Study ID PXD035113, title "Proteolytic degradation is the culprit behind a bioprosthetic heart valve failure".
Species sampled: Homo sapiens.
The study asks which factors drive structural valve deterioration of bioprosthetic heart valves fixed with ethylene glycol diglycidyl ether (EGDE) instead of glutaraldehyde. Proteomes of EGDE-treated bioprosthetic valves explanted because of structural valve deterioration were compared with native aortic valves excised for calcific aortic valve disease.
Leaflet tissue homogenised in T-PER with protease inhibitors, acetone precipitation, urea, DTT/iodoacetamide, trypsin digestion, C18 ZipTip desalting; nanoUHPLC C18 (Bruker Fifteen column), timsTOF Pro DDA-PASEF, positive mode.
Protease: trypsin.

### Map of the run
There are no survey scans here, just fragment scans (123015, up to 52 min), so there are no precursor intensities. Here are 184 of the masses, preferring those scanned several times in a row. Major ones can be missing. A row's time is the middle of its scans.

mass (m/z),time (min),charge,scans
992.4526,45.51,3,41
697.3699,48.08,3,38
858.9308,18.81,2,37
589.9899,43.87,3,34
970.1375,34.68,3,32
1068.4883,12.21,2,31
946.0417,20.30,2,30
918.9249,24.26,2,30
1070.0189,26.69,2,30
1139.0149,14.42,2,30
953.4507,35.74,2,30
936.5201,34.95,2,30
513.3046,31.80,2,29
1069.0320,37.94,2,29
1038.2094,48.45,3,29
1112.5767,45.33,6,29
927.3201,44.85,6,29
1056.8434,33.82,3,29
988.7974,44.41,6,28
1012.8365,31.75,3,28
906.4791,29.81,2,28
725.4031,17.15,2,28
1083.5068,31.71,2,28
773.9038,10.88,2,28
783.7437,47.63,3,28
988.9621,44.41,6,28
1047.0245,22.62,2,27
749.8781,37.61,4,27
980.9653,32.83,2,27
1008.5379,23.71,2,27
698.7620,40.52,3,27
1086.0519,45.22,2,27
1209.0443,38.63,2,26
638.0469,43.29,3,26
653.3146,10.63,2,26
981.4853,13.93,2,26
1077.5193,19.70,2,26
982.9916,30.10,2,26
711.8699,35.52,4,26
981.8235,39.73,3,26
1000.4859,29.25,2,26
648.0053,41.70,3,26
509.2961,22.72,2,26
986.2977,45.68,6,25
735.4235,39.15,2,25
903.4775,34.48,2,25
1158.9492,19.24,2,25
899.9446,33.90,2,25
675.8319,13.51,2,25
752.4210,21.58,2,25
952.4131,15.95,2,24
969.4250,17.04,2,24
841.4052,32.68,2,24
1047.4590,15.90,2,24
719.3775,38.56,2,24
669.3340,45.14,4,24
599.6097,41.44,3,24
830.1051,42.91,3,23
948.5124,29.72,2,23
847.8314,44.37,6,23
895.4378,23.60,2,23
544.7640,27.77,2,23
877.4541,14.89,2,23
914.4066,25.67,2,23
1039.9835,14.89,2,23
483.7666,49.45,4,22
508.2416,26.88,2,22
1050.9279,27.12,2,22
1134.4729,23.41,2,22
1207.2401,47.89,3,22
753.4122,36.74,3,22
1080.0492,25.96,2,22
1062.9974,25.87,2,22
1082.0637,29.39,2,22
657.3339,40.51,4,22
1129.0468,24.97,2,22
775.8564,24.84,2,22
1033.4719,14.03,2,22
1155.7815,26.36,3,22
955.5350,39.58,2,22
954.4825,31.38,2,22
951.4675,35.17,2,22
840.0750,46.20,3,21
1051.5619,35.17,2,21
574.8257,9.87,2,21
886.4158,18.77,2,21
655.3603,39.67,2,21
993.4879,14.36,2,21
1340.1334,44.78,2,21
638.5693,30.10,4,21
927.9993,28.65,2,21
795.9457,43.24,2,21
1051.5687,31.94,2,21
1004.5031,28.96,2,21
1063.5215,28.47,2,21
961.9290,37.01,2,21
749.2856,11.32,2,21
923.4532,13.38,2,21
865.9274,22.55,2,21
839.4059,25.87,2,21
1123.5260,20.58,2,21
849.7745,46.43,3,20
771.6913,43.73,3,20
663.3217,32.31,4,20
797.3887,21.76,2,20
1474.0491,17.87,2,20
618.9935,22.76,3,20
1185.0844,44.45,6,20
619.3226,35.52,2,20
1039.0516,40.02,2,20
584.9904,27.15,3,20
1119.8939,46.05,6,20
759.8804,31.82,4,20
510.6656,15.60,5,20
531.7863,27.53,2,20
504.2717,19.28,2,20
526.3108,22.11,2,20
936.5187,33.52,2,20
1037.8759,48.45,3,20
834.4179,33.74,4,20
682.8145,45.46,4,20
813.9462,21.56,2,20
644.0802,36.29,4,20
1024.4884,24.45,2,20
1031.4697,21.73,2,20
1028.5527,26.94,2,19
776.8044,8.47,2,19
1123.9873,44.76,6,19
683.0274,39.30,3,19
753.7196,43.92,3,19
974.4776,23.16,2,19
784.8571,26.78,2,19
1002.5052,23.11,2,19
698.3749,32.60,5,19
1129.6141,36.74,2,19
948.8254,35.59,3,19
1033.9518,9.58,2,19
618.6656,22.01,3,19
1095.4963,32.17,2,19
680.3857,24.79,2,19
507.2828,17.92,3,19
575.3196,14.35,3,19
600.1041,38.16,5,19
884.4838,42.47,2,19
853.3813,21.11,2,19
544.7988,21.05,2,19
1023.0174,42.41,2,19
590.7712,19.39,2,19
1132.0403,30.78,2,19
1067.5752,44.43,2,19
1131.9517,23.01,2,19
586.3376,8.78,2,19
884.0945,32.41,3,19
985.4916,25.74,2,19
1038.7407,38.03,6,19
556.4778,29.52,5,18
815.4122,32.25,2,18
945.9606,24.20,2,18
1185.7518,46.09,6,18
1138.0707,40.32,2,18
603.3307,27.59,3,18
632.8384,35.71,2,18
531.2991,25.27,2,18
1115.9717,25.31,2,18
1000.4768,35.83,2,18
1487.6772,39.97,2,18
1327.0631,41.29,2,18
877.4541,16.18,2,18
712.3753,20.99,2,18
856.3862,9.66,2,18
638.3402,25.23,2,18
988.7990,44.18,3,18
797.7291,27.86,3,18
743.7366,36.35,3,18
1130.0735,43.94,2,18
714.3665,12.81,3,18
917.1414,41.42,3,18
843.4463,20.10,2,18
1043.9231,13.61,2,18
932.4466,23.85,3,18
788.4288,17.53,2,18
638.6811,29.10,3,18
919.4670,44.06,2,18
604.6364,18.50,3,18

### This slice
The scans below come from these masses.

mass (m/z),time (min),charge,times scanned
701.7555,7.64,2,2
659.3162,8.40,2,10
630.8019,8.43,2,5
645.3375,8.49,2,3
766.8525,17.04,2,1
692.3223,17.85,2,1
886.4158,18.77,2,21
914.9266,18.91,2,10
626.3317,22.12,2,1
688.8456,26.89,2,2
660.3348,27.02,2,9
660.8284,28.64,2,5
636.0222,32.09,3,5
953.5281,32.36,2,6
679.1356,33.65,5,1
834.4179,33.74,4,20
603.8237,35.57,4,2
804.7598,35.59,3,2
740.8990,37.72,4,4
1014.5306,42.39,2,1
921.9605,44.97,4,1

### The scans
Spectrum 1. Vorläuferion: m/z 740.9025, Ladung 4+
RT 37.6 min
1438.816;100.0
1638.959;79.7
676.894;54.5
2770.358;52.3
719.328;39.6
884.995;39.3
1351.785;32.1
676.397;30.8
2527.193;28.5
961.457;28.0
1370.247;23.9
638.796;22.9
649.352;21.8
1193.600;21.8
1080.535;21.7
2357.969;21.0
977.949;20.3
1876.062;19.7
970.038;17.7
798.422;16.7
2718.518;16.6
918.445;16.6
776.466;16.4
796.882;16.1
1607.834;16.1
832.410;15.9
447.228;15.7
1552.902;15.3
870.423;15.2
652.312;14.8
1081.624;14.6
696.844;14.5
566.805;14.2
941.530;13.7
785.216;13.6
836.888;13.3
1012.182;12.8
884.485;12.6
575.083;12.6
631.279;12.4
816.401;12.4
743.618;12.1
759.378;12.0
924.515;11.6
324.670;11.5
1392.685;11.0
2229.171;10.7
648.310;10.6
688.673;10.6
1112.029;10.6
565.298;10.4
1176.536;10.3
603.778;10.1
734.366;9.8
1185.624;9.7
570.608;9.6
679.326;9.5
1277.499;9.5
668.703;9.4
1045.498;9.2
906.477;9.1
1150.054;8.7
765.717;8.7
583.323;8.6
Peptide call: LQELHLSSN(deam)GLESLSPEFLRPVPQLR
Estimated confidence: very low, 35%
Could also be: LQ(deam)ELHLSSNGLESLSPEFLRPVPQLR - very low, 5%; anything else - low, 60%
These differ only in where the modification sits.
Marked peaks (top candidate):
m/z 676.397: y_11^2+
m/z 696.844: b_13-NH3^2+
m/z 776.466: y_13^2+
m/z 796.882: b_15-NH3^2+
m/z 884.485: y_15^2+
m/z 918.445: b_17^2+
m/z 1080.535: b_10
m/z 1193.600: b_11
m/z 1351.785: y_11
m/z 1392.685: b_13-NH3
m/z 1438.816: y_12
m/z 1638.959: y_14

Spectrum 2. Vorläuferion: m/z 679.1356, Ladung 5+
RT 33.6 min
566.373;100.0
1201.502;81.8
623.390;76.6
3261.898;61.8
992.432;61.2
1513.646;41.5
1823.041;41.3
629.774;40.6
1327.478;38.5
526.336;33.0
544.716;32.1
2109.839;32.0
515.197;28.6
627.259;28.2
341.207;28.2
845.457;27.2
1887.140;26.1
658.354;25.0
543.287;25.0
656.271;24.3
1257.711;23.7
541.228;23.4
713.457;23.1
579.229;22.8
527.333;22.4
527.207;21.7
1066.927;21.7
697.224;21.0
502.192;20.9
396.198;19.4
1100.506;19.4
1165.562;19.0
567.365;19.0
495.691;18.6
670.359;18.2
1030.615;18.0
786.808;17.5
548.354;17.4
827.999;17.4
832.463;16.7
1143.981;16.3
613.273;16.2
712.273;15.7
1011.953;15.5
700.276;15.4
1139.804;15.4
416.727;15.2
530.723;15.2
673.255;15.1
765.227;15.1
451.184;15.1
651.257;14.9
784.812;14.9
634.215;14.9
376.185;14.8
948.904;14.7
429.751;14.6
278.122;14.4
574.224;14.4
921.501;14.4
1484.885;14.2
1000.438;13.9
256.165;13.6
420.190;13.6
Peptide call: SC(cam)DKTHTC(cam)PPC(cam)PAPELLGGPSVFLFPPK(cam)PK
Estimated confidence: very low, 35%
Could also be: anything else - medium, 65%
Marked peaks:
m/z 495.691: b_8^2+
m/z 526.336: y_4
m/z 574.224: b_5-H2O
m/z 623.390: y_5
m/z 712.273: b_6-NH3
m/z 1030.615: y_8
m/z 1327.478: b_11-NH3

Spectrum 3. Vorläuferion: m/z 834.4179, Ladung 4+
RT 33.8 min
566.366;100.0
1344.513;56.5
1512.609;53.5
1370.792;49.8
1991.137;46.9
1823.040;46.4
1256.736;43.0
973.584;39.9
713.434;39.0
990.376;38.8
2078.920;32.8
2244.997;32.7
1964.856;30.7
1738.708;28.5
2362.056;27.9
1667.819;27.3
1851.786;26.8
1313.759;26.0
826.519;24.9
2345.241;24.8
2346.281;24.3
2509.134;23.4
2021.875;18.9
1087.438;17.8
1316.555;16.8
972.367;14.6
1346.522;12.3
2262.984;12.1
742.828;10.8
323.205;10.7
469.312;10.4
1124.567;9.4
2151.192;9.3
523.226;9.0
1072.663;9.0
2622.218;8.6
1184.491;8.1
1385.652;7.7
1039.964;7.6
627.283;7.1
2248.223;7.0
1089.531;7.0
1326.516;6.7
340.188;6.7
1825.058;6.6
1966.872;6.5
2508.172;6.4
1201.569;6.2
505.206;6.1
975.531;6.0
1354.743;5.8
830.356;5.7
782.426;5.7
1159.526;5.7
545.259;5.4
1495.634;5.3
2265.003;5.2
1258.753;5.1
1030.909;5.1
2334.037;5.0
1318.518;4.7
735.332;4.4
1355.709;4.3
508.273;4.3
Peptide call: SC(cam)DKTHTC(cam)PPC(cam)PAPELLGGPSVFLFPPKPK
Estimated confidence: high, 99%
Could also be: none
Marked peaks:
m/z 323.205: PPK internal
m/z 340.188: PEL internal
m/z 469.312: y_4
m/z 505.206: C(cam)DKT internal
m/z 508.273: PAPEL internal
m/z 566.366: y_5
m/z 713.434: y_6
m/z 782.426: y_22^3+
m/z 826.519: y_7
m/z 830.356: b_7
m/z 972.367: b_8-H2O
m/z 973.584: y_8
m/z 990.376: b_8
m/z 1039.964: b_19^2+
m/z 1072.663: y_9
m/z 1087.438: b_9
m/z 1184.491: b_10
m/z 1256.736: y_11
m/z 1313.759: y_12
m/z 1326.516: b_11-H2O
m/z 1344.513: b_11
m/z 1370.792: y_13
m/z 1512.609: b_13
m/z 1667.819: parent^2+
m/z 1738.708: b_15
m/z 1823.040: y_17
m/z 1851.786: b_16
m/z 1964.856: b_17
m/z 1991.137: y_19
m/z 2021.875: b_18
m/z 2078.920: b_19
m/z 2151.192: y_20
m/z 2244.997: b_21-H2O
m/z 2248.223: y_21
m/z 2262.984: b_21
m/z 2345.241: y_22
m/z 2362.056: b_22
m/z 2509.134: b_23
m/z 2622.218: b_24

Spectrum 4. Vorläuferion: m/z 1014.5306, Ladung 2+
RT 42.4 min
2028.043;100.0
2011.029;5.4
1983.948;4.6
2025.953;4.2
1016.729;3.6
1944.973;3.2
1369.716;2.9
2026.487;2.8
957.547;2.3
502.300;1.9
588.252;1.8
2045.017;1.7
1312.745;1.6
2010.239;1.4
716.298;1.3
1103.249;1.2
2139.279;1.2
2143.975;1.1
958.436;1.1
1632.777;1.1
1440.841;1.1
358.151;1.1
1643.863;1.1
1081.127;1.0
Peptide call: GHYTEGAELIENVLEVVR
Estimated confidence: fairly high, 90%
Could also be: none
Marked peaks:
m/z 358.151: b_3
m/z 502.300: y_4
m/z 588.252: b_5
m/z 716.298: b_7
m/z 957.547: y_8
m/z 958.436: b_9
m/z 1312.745: y_11
m/z 2028.043: parent

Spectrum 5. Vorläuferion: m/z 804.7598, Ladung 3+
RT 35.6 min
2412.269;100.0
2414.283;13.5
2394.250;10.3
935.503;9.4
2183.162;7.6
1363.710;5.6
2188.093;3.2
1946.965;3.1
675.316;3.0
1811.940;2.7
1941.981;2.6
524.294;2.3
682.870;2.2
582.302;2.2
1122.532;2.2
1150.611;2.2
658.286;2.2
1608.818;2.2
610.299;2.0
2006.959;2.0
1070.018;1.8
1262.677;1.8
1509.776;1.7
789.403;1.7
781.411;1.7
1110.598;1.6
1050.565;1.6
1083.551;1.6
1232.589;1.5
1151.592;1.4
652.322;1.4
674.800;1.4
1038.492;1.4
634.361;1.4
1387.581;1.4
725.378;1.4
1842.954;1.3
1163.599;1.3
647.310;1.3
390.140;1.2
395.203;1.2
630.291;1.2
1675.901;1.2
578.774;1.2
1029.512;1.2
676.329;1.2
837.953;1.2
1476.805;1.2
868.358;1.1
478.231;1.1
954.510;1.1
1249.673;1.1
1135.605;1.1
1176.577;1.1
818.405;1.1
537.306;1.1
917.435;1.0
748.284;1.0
Peptide call: TKLEEHLEGIVNIFHQYSVR
Estimated confidence: fairly high, 90%
Could also be: none
Marked peaks:
m/z 395.203: y_6^2+
m/z 582.302: y_9^2+
m/z 781.411: y_13^2+
m/z 789.403: y_6
m/z 837.953: y_14^2+
m/z 1083.551: y_18-NH3^2+
m/z 1150.611: b_10
m/z 1163.599: y_9
m/z 1249.673: b_11
m/z 1262.677: y_10
m/z 1363.710: b_12
m/z 1476.805: b_13
m/z 1811.940: y_15
m/z 2412.269: parent

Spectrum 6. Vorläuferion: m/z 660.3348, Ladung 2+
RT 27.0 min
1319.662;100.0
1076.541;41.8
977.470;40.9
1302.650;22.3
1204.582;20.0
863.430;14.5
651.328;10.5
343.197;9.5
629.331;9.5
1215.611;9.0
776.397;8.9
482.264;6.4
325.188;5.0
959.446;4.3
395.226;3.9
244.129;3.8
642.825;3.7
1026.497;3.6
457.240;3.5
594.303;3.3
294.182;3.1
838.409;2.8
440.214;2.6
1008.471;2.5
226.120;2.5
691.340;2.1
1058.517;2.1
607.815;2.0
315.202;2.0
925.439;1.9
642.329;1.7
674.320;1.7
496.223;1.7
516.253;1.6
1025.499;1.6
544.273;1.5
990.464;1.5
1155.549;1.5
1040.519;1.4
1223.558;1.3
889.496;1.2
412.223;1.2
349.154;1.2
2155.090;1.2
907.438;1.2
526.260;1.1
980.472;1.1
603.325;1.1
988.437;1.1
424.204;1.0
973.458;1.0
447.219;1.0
Peptide call: DKVNSFFSTFK
Estimated confidence: high, 99%
Could also be: none
Marked peaks:
m/z 226.120: b_2-H2O
m/z 244.129: b_2
m/z 294.182: y_2
m/z 315.202: a_3
m/z 325.188: b_3-H2O
m/z 343.197: b_3
m/z 395.226: y_3
m/z 440.214: b_4-NH3
m/z 457.240: b_4
m/z 482.264: y_4
m/z 526.260: b_5-H2O
m/z 544.273: b_5
m/z 594.303: y_10-NH3^2+
m/z 629.331: y_5
m/z 651.328: parent-H2O^2+
m/z 674.320: b_6-NH3
m/z 691.340: b_6
m/z 776.397: y_6
m/z 838.409: b_7
m/z 863.430: y_7
m/z 907.438: b_8-H2O
m/z 925.439: b_8
m/z 977.470: y_8
m/z 1008.471: b_9-H2O
m/z 1026.497: b_9
m/z 1076.541: y_9
m/z 1155.549: b_10-H2O
m/z 1319.662: parent

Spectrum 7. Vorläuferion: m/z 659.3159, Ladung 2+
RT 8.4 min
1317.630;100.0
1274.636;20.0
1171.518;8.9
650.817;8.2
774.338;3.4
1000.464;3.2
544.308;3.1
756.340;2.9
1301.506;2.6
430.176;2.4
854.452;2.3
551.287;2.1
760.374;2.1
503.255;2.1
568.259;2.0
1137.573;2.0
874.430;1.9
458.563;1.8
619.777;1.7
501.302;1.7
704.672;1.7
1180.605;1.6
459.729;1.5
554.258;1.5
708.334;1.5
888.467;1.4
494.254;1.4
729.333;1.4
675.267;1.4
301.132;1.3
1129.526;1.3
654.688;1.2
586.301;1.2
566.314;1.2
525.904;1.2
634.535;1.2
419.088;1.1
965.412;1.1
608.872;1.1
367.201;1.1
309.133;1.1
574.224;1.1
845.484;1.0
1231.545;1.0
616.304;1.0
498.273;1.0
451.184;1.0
Peptide call: SENINH(cam)NSAFK
Estimated confidence: very low, 35%
Could also be: anything else - medium, 65%
Marked peaks:
m/z 494.254: y_8^2+
m/z 760.374: y_6
m/z 874.430: y_7
m/z 1171.518: b_10

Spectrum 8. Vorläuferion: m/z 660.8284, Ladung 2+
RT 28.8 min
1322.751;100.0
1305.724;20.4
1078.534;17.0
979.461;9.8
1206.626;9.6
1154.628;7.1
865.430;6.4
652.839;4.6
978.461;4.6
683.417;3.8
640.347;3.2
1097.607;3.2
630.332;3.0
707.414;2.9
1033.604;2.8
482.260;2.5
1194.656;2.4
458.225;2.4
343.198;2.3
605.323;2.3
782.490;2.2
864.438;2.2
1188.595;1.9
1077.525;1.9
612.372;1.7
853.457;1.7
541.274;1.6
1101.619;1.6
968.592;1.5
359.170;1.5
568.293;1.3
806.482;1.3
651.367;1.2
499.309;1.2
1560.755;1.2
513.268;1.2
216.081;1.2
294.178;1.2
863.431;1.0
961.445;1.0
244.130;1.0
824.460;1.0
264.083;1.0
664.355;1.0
Relative to scan 6, the neutral mass is about 0.99 Da heavier. Recurring here: that scan's b_2, b_3, y_2, y_4 and y_7. Moved by the same mass: that scan's b_4 to 458.225, y_8 to 978.461, y_9 to 1077.525.
Peptide call: DKVN(deam)SFFSTFK
Estimated confidence: medium, 80%
Could also be: anything else - very low, 20%
Marked peaks:
m/z 244.130: b_2
m/z 294.178: y_2
m/z 343.198: b_3
m/z 458.225: b_4
m/z 482.260: y_4
m/z 863.431: y_7
m/z 978.461: y_8
m/z 1077.525: y_9
m/z 1188.595: y_10-NH3

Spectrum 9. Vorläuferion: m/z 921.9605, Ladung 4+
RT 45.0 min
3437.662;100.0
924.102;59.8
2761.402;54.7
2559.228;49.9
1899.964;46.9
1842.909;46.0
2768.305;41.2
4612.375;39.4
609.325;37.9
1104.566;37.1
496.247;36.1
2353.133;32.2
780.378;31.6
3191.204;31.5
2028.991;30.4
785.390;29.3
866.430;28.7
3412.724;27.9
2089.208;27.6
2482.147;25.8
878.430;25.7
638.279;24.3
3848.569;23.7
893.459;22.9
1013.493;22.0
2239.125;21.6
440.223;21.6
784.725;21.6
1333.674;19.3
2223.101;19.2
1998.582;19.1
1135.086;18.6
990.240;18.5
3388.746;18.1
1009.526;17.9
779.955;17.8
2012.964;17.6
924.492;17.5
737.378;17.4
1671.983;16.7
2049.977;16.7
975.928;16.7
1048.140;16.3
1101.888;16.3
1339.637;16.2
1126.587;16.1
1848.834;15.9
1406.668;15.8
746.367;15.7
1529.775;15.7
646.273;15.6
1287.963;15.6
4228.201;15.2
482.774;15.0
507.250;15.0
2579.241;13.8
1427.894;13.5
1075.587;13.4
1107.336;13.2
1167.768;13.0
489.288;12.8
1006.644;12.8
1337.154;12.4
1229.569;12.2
Peptide call: VFDEFKPLVEEPQNLIKQNC(cam)ELFEQLGEYK picked at isotope +1
Estimated confidence: low, 55%
Could also be: VFDEFKPLVEEPQNLIKQN(deam)C(cam)ELFEQLGEYK - very low, 20%; VFDEFKPLVEEPQNLIKQ(deam)NC(cam)ELFEQLGEYK - very low, 10%; anything else - very low, 15%
Marked peaks (top candidate):
m/z 496.247: y_4
m/z 507.250: y_8^2+
m/z 609.325: y_5
m/z 638.279: b_5
m/z 737.378: y_6
m/z 866.430: y_7
m/z 893.459: b_15^2+
m/z 1013.493: y_8
m/z 1075.587: b_9
m/z 1126.587: y_9
m/z 1135.086: b_19^2+
m/z 1333.674: b_11
m/z 1529.775: b_25-NH3^2+
m/z 3437.662: y_28

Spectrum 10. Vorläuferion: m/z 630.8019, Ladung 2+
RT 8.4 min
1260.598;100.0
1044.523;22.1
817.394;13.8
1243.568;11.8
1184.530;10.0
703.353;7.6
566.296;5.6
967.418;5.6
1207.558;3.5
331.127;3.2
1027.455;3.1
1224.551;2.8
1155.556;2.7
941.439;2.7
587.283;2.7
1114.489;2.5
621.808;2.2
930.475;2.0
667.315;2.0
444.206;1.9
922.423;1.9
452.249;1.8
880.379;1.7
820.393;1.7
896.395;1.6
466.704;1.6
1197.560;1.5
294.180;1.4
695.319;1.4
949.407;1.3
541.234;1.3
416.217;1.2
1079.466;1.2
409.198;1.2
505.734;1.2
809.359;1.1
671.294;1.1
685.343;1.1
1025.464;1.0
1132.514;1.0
Peptide call: SENINHNSAFK
Estimated confidence: high, 99%
Could also be: none
Marked peaks:
m/z 294.180: y_2
m/z 331.127: b_3
m/z 409.198: y_7^2+
m/z 444.206: b_4
m/z 452.249: y_4
m/z 541.234: b_5-NH3
m/z 566.296: y_5
m/z 587.283: y_10^2+
m/z 621.808: parent-H2O^2+
m/z 667.315: a_6
m/z 685.343: y_6-H2O
m/z 695.319: b_6
m/z 703.353: y_6
m/z 809.359: b_7
m/z 817.394: y_7
m/z 896.395: b_8
m/z 930.475: y_8
m/z 949.407: b_9-H2O
m/z 967.418: b_9
m/z 1044.523: y_9
m/z 1114.489: b_10
m/z 1155.556: y_10-H2O
m/z 1260.598: parent

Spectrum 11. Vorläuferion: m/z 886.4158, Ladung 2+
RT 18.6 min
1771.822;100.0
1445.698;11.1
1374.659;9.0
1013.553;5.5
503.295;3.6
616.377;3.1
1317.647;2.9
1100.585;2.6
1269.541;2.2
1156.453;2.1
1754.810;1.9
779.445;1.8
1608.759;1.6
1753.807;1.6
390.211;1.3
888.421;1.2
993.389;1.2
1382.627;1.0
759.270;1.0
Peptide call: YYAGGC(cam)SPHYILNTR
Estimated confidence: high, 99%
Could also be: none
Marked peaks:
m/z 390.211: y_3
m/z 503.295: y_4
m/z 616.377: y_5
m/z 759.270: b_7
m/z 779.445: y_6
m/z 993.389: b_9
m/z 1013.553: y_8
m/z 1100.585: y_9
m/z 1156.453: b_10
m/z 1269.541: b_11
m/z 1317.647: y_11
m/z 1374.659: y_12
m/z 1382.627: b_12
m/z 1445.698: y_13
m/z 1608.759: y_14
m/z 1771.822: parent

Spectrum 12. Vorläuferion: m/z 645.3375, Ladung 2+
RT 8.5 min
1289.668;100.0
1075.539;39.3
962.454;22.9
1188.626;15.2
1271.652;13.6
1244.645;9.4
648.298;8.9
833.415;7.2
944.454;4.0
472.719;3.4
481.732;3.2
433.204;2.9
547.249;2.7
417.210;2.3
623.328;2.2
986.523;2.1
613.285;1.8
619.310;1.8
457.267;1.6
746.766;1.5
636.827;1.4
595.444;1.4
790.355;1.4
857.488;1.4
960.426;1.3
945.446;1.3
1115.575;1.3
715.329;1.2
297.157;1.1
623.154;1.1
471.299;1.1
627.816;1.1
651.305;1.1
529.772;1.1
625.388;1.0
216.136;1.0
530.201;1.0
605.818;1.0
Peptide call: TLIEK(cam)TNEER
Estimated confidence: medium, 75%
Could also be: anything else - very low, 25%
Marked peaks:
m/z 417.210: y_6^2+
m/z 433.204: y_3
m/z 457.267: b_4
m/z 481.732: y_7^2+
m/z 547.249: y_4
m/z 636.827: parent-NH3^2+
m/z 648.298: y_5
m/z 833.415: y_6
m/z 944.454: y_7-H2O
m/z 962.454: y_7
m/z 986.523: b_8
m/z 1075.539: y_8
m/z 1188.626: y_9
m/z 1289.668: parent

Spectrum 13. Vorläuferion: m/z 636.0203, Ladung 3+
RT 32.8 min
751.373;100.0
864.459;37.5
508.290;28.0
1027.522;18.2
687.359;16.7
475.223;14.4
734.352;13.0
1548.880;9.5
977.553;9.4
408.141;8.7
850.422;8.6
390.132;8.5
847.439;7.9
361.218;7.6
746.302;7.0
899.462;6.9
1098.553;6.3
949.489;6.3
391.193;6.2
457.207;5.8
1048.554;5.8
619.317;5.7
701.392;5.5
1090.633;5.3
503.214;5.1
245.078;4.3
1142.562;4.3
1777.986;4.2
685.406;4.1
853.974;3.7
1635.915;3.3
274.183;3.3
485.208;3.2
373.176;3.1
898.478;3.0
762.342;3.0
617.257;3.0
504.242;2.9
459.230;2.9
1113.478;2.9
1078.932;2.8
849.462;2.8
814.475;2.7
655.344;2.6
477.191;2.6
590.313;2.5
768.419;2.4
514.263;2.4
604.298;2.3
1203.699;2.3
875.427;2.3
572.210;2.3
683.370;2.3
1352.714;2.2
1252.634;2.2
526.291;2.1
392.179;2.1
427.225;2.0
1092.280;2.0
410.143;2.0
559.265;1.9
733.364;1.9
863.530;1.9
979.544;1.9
Peptide call: GAAASPTFLLYLSQNKPK
Estimated confidence: fairly high, 90%
Could also be: none
Marked peaks:
m/z 683.370: y_6-H2O
m/z 701.392: y_6
m/z 814.475: y_7
m/z 853.974: y_15^2+
m/z 977.553: y_8
m/z 1090.633: y_9
m/z 1203.699: y_10
m/z 1548.880: y_13
m/z 1635.915: y_14
m/z 1777.986: y_16

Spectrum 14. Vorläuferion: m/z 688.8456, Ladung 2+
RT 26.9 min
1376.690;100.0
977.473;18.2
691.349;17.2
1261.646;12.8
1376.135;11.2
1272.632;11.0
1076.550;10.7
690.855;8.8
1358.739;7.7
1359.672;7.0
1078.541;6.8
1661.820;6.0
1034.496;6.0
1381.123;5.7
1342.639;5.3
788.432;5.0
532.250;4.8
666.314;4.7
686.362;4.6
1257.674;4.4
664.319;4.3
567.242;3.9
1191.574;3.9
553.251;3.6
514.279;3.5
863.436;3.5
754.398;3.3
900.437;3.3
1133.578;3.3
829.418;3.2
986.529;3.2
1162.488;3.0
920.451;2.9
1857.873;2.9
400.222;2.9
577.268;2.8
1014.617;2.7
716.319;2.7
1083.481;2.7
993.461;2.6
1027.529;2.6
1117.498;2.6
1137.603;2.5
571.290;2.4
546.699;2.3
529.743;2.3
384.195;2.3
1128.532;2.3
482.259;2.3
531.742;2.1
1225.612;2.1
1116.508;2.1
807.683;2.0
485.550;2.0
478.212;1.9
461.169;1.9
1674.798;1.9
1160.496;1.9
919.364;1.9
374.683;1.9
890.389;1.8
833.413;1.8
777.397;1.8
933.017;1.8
Peptide call: DK(cam)VNSFFSTFK
Estimated confidence: very low, 15%
Could also be: (cam)-DKVNSFFSTFK - very low, 10%; D(cam)KVNSFFSTFK - very low, 5%; anything else - medium, 70%
These differ only in where the modification sits.
Marked peaks (top candidate):
m/z 374.683: b_6^2+
m/z 400.222: b_3
m/z 482.259: y_4
m/z 863.436: y_7
m/z 977.473: y_8
m/z 1076.550: y_9
m/z 1261.646: y_10
m/z 1376.690: parent

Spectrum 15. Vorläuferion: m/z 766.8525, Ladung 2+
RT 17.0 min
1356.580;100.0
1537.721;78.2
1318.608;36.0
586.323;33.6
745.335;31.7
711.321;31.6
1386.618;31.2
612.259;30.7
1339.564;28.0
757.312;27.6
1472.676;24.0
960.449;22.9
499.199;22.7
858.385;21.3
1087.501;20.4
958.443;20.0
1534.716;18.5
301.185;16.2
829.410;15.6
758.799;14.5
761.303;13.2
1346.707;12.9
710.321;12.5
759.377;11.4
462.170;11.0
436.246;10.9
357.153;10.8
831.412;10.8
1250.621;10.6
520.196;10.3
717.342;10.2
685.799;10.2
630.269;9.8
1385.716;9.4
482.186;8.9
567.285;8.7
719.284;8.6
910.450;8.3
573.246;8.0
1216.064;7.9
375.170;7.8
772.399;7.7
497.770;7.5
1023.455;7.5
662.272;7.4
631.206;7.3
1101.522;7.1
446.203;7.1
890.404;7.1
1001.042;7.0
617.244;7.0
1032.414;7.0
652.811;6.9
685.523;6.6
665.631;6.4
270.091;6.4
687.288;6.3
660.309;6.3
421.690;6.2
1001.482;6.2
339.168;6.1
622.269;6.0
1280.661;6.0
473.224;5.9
Peptide call: unknown

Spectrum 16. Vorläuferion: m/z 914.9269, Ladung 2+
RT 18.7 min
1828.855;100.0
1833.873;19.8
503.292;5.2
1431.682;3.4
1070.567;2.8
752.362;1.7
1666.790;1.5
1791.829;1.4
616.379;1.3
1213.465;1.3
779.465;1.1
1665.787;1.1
Peptide call: YYAGGC(cam)SPH(cam)YILNTR
Estimated confidence: low, 40%
Could also be: anything else - low, 60%
Marked peaks:
m/z 503.292: y_4
m/z 616.379: y_5
m/z 1070.567: y_8
m/z 1213.465: b_10
m/z 1431.682: y_12
m/z 1665.787: y_14
m/z 1666.790: y_14 isotope

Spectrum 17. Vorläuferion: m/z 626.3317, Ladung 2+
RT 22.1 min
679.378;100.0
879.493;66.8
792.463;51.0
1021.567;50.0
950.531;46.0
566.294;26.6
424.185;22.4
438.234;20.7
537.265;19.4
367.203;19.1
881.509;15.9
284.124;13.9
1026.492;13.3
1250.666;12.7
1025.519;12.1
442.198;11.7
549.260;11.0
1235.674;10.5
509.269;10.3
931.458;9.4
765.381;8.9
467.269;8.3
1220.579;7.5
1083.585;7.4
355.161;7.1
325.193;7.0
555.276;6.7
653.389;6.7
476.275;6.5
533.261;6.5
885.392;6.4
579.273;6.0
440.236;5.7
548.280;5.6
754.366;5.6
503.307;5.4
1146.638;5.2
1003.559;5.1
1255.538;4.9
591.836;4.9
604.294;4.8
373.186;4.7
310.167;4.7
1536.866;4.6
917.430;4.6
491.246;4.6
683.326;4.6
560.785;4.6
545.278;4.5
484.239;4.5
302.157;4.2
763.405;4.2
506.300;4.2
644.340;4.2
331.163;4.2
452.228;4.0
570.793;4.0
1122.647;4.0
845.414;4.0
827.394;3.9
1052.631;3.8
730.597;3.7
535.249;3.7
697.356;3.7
Peptide call: ETAASLLQAGYK
Estimated confidence: high, 99%
Could also be: none
Marked peaks:
m/z 284.124: b_3-H2O
m/z 331.163: TAAS internal
m/z 355.161: b_4-H2O
m/z 438.234: y_4
m/z 442.198: b_5-H2O
m/z 555.276: b_6-H2O
m/z 566.294: y_5
m/z 679.378: y_6
m/z 792.463: y_7
m/z 879.493: y_8
m/z 950.531: y_9
m/z 1003.559: y_10-H2O
m/z 1021.567: y_10

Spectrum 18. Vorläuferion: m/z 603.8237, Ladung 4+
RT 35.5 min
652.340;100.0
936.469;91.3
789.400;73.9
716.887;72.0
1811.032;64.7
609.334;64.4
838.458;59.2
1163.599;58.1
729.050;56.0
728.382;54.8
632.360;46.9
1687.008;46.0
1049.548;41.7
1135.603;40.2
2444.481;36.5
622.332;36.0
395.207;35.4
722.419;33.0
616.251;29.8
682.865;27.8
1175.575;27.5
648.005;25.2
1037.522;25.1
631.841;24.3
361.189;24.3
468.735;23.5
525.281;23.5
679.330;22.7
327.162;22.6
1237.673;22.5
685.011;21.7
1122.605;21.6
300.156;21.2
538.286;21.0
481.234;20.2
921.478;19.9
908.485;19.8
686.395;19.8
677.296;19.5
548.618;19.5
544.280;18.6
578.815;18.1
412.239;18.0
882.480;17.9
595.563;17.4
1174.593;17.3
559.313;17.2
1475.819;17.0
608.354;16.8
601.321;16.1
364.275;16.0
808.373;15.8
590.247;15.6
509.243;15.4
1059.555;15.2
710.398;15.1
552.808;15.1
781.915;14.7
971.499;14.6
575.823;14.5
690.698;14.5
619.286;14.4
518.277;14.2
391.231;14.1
Same neutral mass as scan 5, in a different charge state and at about the same time. The peaks in common include that scan's y_6, y_6^2+ and y_9.
Peptide call: TKLEEHLEGIVNIFHQYSVR
Estimated confidence: high, 99%
Could also be: none
Marked peaks:
m/z 300.156: LEG internal
m/z 395.207: y_6^2+
m/z 468.735: y_7^2+
m/z 525.281: y_8^2+
m/z 601.321: b_5
m/z 631.841: y_10^2+
m/z 652.340: y_5
m/z 690.698: y_17^3+
m/z 716.887: y_12^2+
m/z 728.382: y_18^3+
m/z 789.400: y_6
m/z 936.469: y_7
m/z 1037.522: b_9
m/z 1049.548: y_8
m/z 1163.599: y_9

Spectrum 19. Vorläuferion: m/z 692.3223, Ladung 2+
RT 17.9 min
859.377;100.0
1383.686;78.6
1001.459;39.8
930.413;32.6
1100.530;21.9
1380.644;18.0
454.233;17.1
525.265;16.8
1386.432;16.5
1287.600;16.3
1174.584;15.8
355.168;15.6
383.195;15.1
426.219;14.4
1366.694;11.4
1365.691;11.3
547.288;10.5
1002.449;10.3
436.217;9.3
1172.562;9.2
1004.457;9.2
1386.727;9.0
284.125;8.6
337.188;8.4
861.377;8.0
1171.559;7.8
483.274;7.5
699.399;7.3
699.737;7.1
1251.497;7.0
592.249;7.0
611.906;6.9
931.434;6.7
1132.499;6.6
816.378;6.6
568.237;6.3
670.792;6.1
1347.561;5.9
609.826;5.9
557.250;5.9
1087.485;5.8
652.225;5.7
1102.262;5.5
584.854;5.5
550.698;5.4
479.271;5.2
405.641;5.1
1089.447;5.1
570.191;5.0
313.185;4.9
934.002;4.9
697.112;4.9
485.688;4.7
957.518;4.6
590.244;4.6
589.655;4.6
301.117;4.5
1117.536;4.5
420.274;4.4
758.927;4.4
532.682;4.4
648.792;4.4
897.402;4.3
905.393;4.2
Peptide call: PDAVAAPYC(cam)YTR
Estimated confidence: fairly high, 90%
Could also be: none
Marked peaks:
m/z 284.125: b_3
m/z 383.195: b_4
m/z 436.217: b_5-H2O
m/z 454.233: b_5
m/z 525.265: b_6
m/z 859.377: y_6
m/z 930.413: y_7
m/z 1001.459: y_8
m/z 1100.530: y_9
m/z 1171.559: y_10
m/z 1172.562: y_10 isotope

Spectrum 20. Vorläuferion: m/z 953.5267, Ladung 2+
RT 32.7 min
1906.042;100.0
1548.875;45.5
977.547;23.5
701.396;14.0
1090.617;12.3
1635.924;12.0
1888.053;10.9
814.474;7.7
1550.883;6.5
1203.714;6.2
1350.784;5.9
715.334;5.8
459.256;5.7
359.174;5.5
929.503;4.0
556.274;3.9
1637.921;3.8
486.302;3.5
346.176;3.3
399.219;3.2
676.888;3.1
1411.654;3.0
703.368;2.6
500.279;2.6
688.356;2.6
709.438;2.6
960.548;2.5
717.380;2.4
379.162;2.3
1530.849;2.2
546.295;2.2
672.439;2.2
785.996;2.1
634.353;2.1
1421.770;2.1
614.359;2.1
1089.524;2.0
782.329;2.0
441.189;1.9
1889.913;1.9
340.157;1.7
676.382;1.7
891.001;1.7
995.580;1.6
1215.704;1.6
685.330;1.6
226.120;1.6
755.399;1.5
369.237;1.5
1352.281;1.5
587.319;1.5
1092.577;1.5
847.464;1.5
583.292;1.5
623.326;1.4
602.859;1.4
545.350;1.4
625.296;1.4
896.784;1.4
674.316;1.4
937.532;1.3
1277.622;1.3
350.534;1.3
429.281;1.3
The same neutral mass as scan 13, in a different charge state and at about the same time. Recurring here: that scan's y_6, y_7, y_8, y_9, y_10, y_13 and y_14.
Peptide call: GAAASPTFLLYLSQNKPK
Estimated confidence: high, 99%
Could also be: none
Marked peaks:
m/z 340.157: b_5-H2O
m/z 346.176: PTF internal
m/z 486.302: y_4
m/z 556.274: b_7
m/z 614.359: y_5
m/z 685.330: b_8-H2O
m/z 701.396: y_6
m/z 814.474: y_7
m/z 929.503: b_10
m/z 977.547: y_8
m/z 1090.617: y_9
m/z 1092.577: b_11
m/z 1203.714: y_10
m/z 1350.784: y_11
m/z 1530.849: y_13-H2O
m/z 1548.875: y_13
m/z 1635.924: y_14
m/z 1906.042: parent

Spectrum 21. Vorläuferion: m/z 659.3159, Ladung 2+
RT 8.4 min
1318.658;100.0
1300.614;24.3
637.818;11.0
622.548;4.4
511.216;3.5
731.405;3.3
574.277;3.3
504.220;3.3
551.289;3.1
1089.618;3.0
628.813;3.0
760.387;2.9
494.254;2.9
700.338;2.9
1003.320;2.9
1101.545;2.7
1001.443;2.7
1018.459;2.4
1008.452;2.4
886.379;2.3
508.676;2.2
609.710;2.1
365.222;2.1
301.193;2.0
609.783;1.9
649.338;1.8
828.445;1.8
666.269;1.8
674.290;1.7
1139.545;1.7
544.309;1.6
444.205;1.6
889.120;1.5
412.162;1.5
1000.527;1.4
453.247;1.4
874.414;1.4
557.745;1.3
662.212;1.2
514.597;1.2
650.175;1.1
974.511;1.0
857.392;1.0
Peptide call: SENINH(cam)NSAFK
Estimated confidence: very low, 35%
Could also be: anything else - medium, 65%
Marked peaks:
m/z 365.222: y_3
m/z 444.205: b_4
m/z 494.254: y_8^2+
m/z 504.220: b_9-NH3^2+
m/z 760.387: y_6
m/z 857.392: y_7-NH3
m/z 874.414: y_7
m/z 1101.545: y_9

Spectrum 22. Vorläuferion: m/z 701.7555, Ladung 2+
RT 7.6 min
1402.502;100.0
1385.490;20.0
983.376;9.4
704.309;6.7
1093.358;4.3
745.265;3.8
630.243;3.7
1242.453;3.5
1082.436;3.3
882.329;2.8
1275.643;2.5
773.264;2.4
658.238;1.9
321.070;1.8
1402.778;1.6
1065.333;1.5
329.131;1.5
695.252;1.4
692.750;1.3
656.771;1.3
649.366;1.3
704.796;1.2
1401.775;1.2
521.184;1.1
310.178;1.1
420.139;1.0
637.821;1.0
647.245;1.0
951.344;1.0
Peptide call: C(cam)C(cam)VTHDC(cam)C(cam)YK
Estimated confidence: high, 99%
Could also be: none
Marked peaks:
m/z 310.178: y_2
m/z 321.070: b_2
m/z 420.139: b_3
m/z 521.184: b_4
m/z 630.243: y_4
m/z 658.238: b_5
m/z 692.750: parent-H2O^2+
m/z 745.265: y_5
m/z 773.264: b_6
m/z 882.329: y_6
m/z 983.376: y_7
m/z 1082.436: y_8
m/z 1242.453: y_9
m/z 1402.502: parent

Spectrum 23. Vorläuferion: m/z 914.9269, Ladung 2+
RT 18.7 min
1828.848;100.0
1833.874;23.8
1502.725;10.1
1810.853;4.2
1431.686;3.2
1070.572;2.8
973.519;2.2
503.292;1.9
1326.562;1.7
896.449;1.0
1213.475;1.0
Peptide call: YYAGGC(cam)SPH(cam)YILNTR
Estimated confidence: low, 40%
Could also be: anything else - low, 60%
Marked peaks:
m/z 503.292: y_4
m/z 973.519: y_7
m/z 1070.572: y_8
m/z 1213.475: b_10
m/z 1326.562: b_11
m/z 1431.686: y_12
m/z 1502.725: y_13
m/z 1828.848: parent

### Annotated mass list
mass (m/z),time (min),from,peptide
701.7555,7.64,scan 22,C(cam)C(cam)VTHDC(cam)C(cam)YK
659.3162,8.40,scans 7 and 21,SENINH(cam)NSAFK (only a guess)
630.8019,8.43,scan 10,SENINHNSAFK
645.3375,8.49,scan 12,TLIEK(cam)TNEER (uncertain)
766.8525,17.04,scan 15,not assigned
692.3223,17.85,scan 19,PDAVAAPYC(cam)YTR
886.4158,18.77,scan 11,YYAGGC(cam)SPHYILNTR
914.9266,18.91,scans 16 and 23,YYAGGC(cam)SPH(cam)YILNTR (only a guess)
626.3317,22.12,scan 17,ETAASLLQAGYK
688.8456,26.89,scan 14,DK(cam)VNSFFSTFK (only a guess)
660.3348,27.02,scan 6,DKVNSFFSTFK
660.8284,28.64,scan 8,DKVN(deam)SFFSTFK (uncertain)
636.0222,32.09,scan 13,GAAASPTFLLYLSQNKPK
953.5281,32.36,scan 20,GAAASPTFLLYLSQNKPK
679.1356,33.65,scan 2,SC(cam)DKTHTC(cam)PPC(cam)PAPELLGGPSVFLFPPK(cam)PK (only a guess)
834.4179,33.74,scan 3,SC(cam)DKTHTC(cam)PPC(cam)PAPELLGGPSVFLFPPKPK
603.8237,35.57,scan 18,TKLEEHLEGIVNIFHQYSVR
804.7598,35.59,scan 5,TKLEEHLEGIVNIFHQYSVR
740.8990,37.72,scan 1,LQELHLSSN(deam)GLESLSPEFLRPVPQLR (only a guess)
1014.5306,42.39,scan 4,GHYTEGAELIENVLEVVR
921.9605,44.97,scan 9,VFDEFKPLVEEPQNLIKQNC(cam)ELFEQLGEYK picked at isotope +1 (modification uncertain)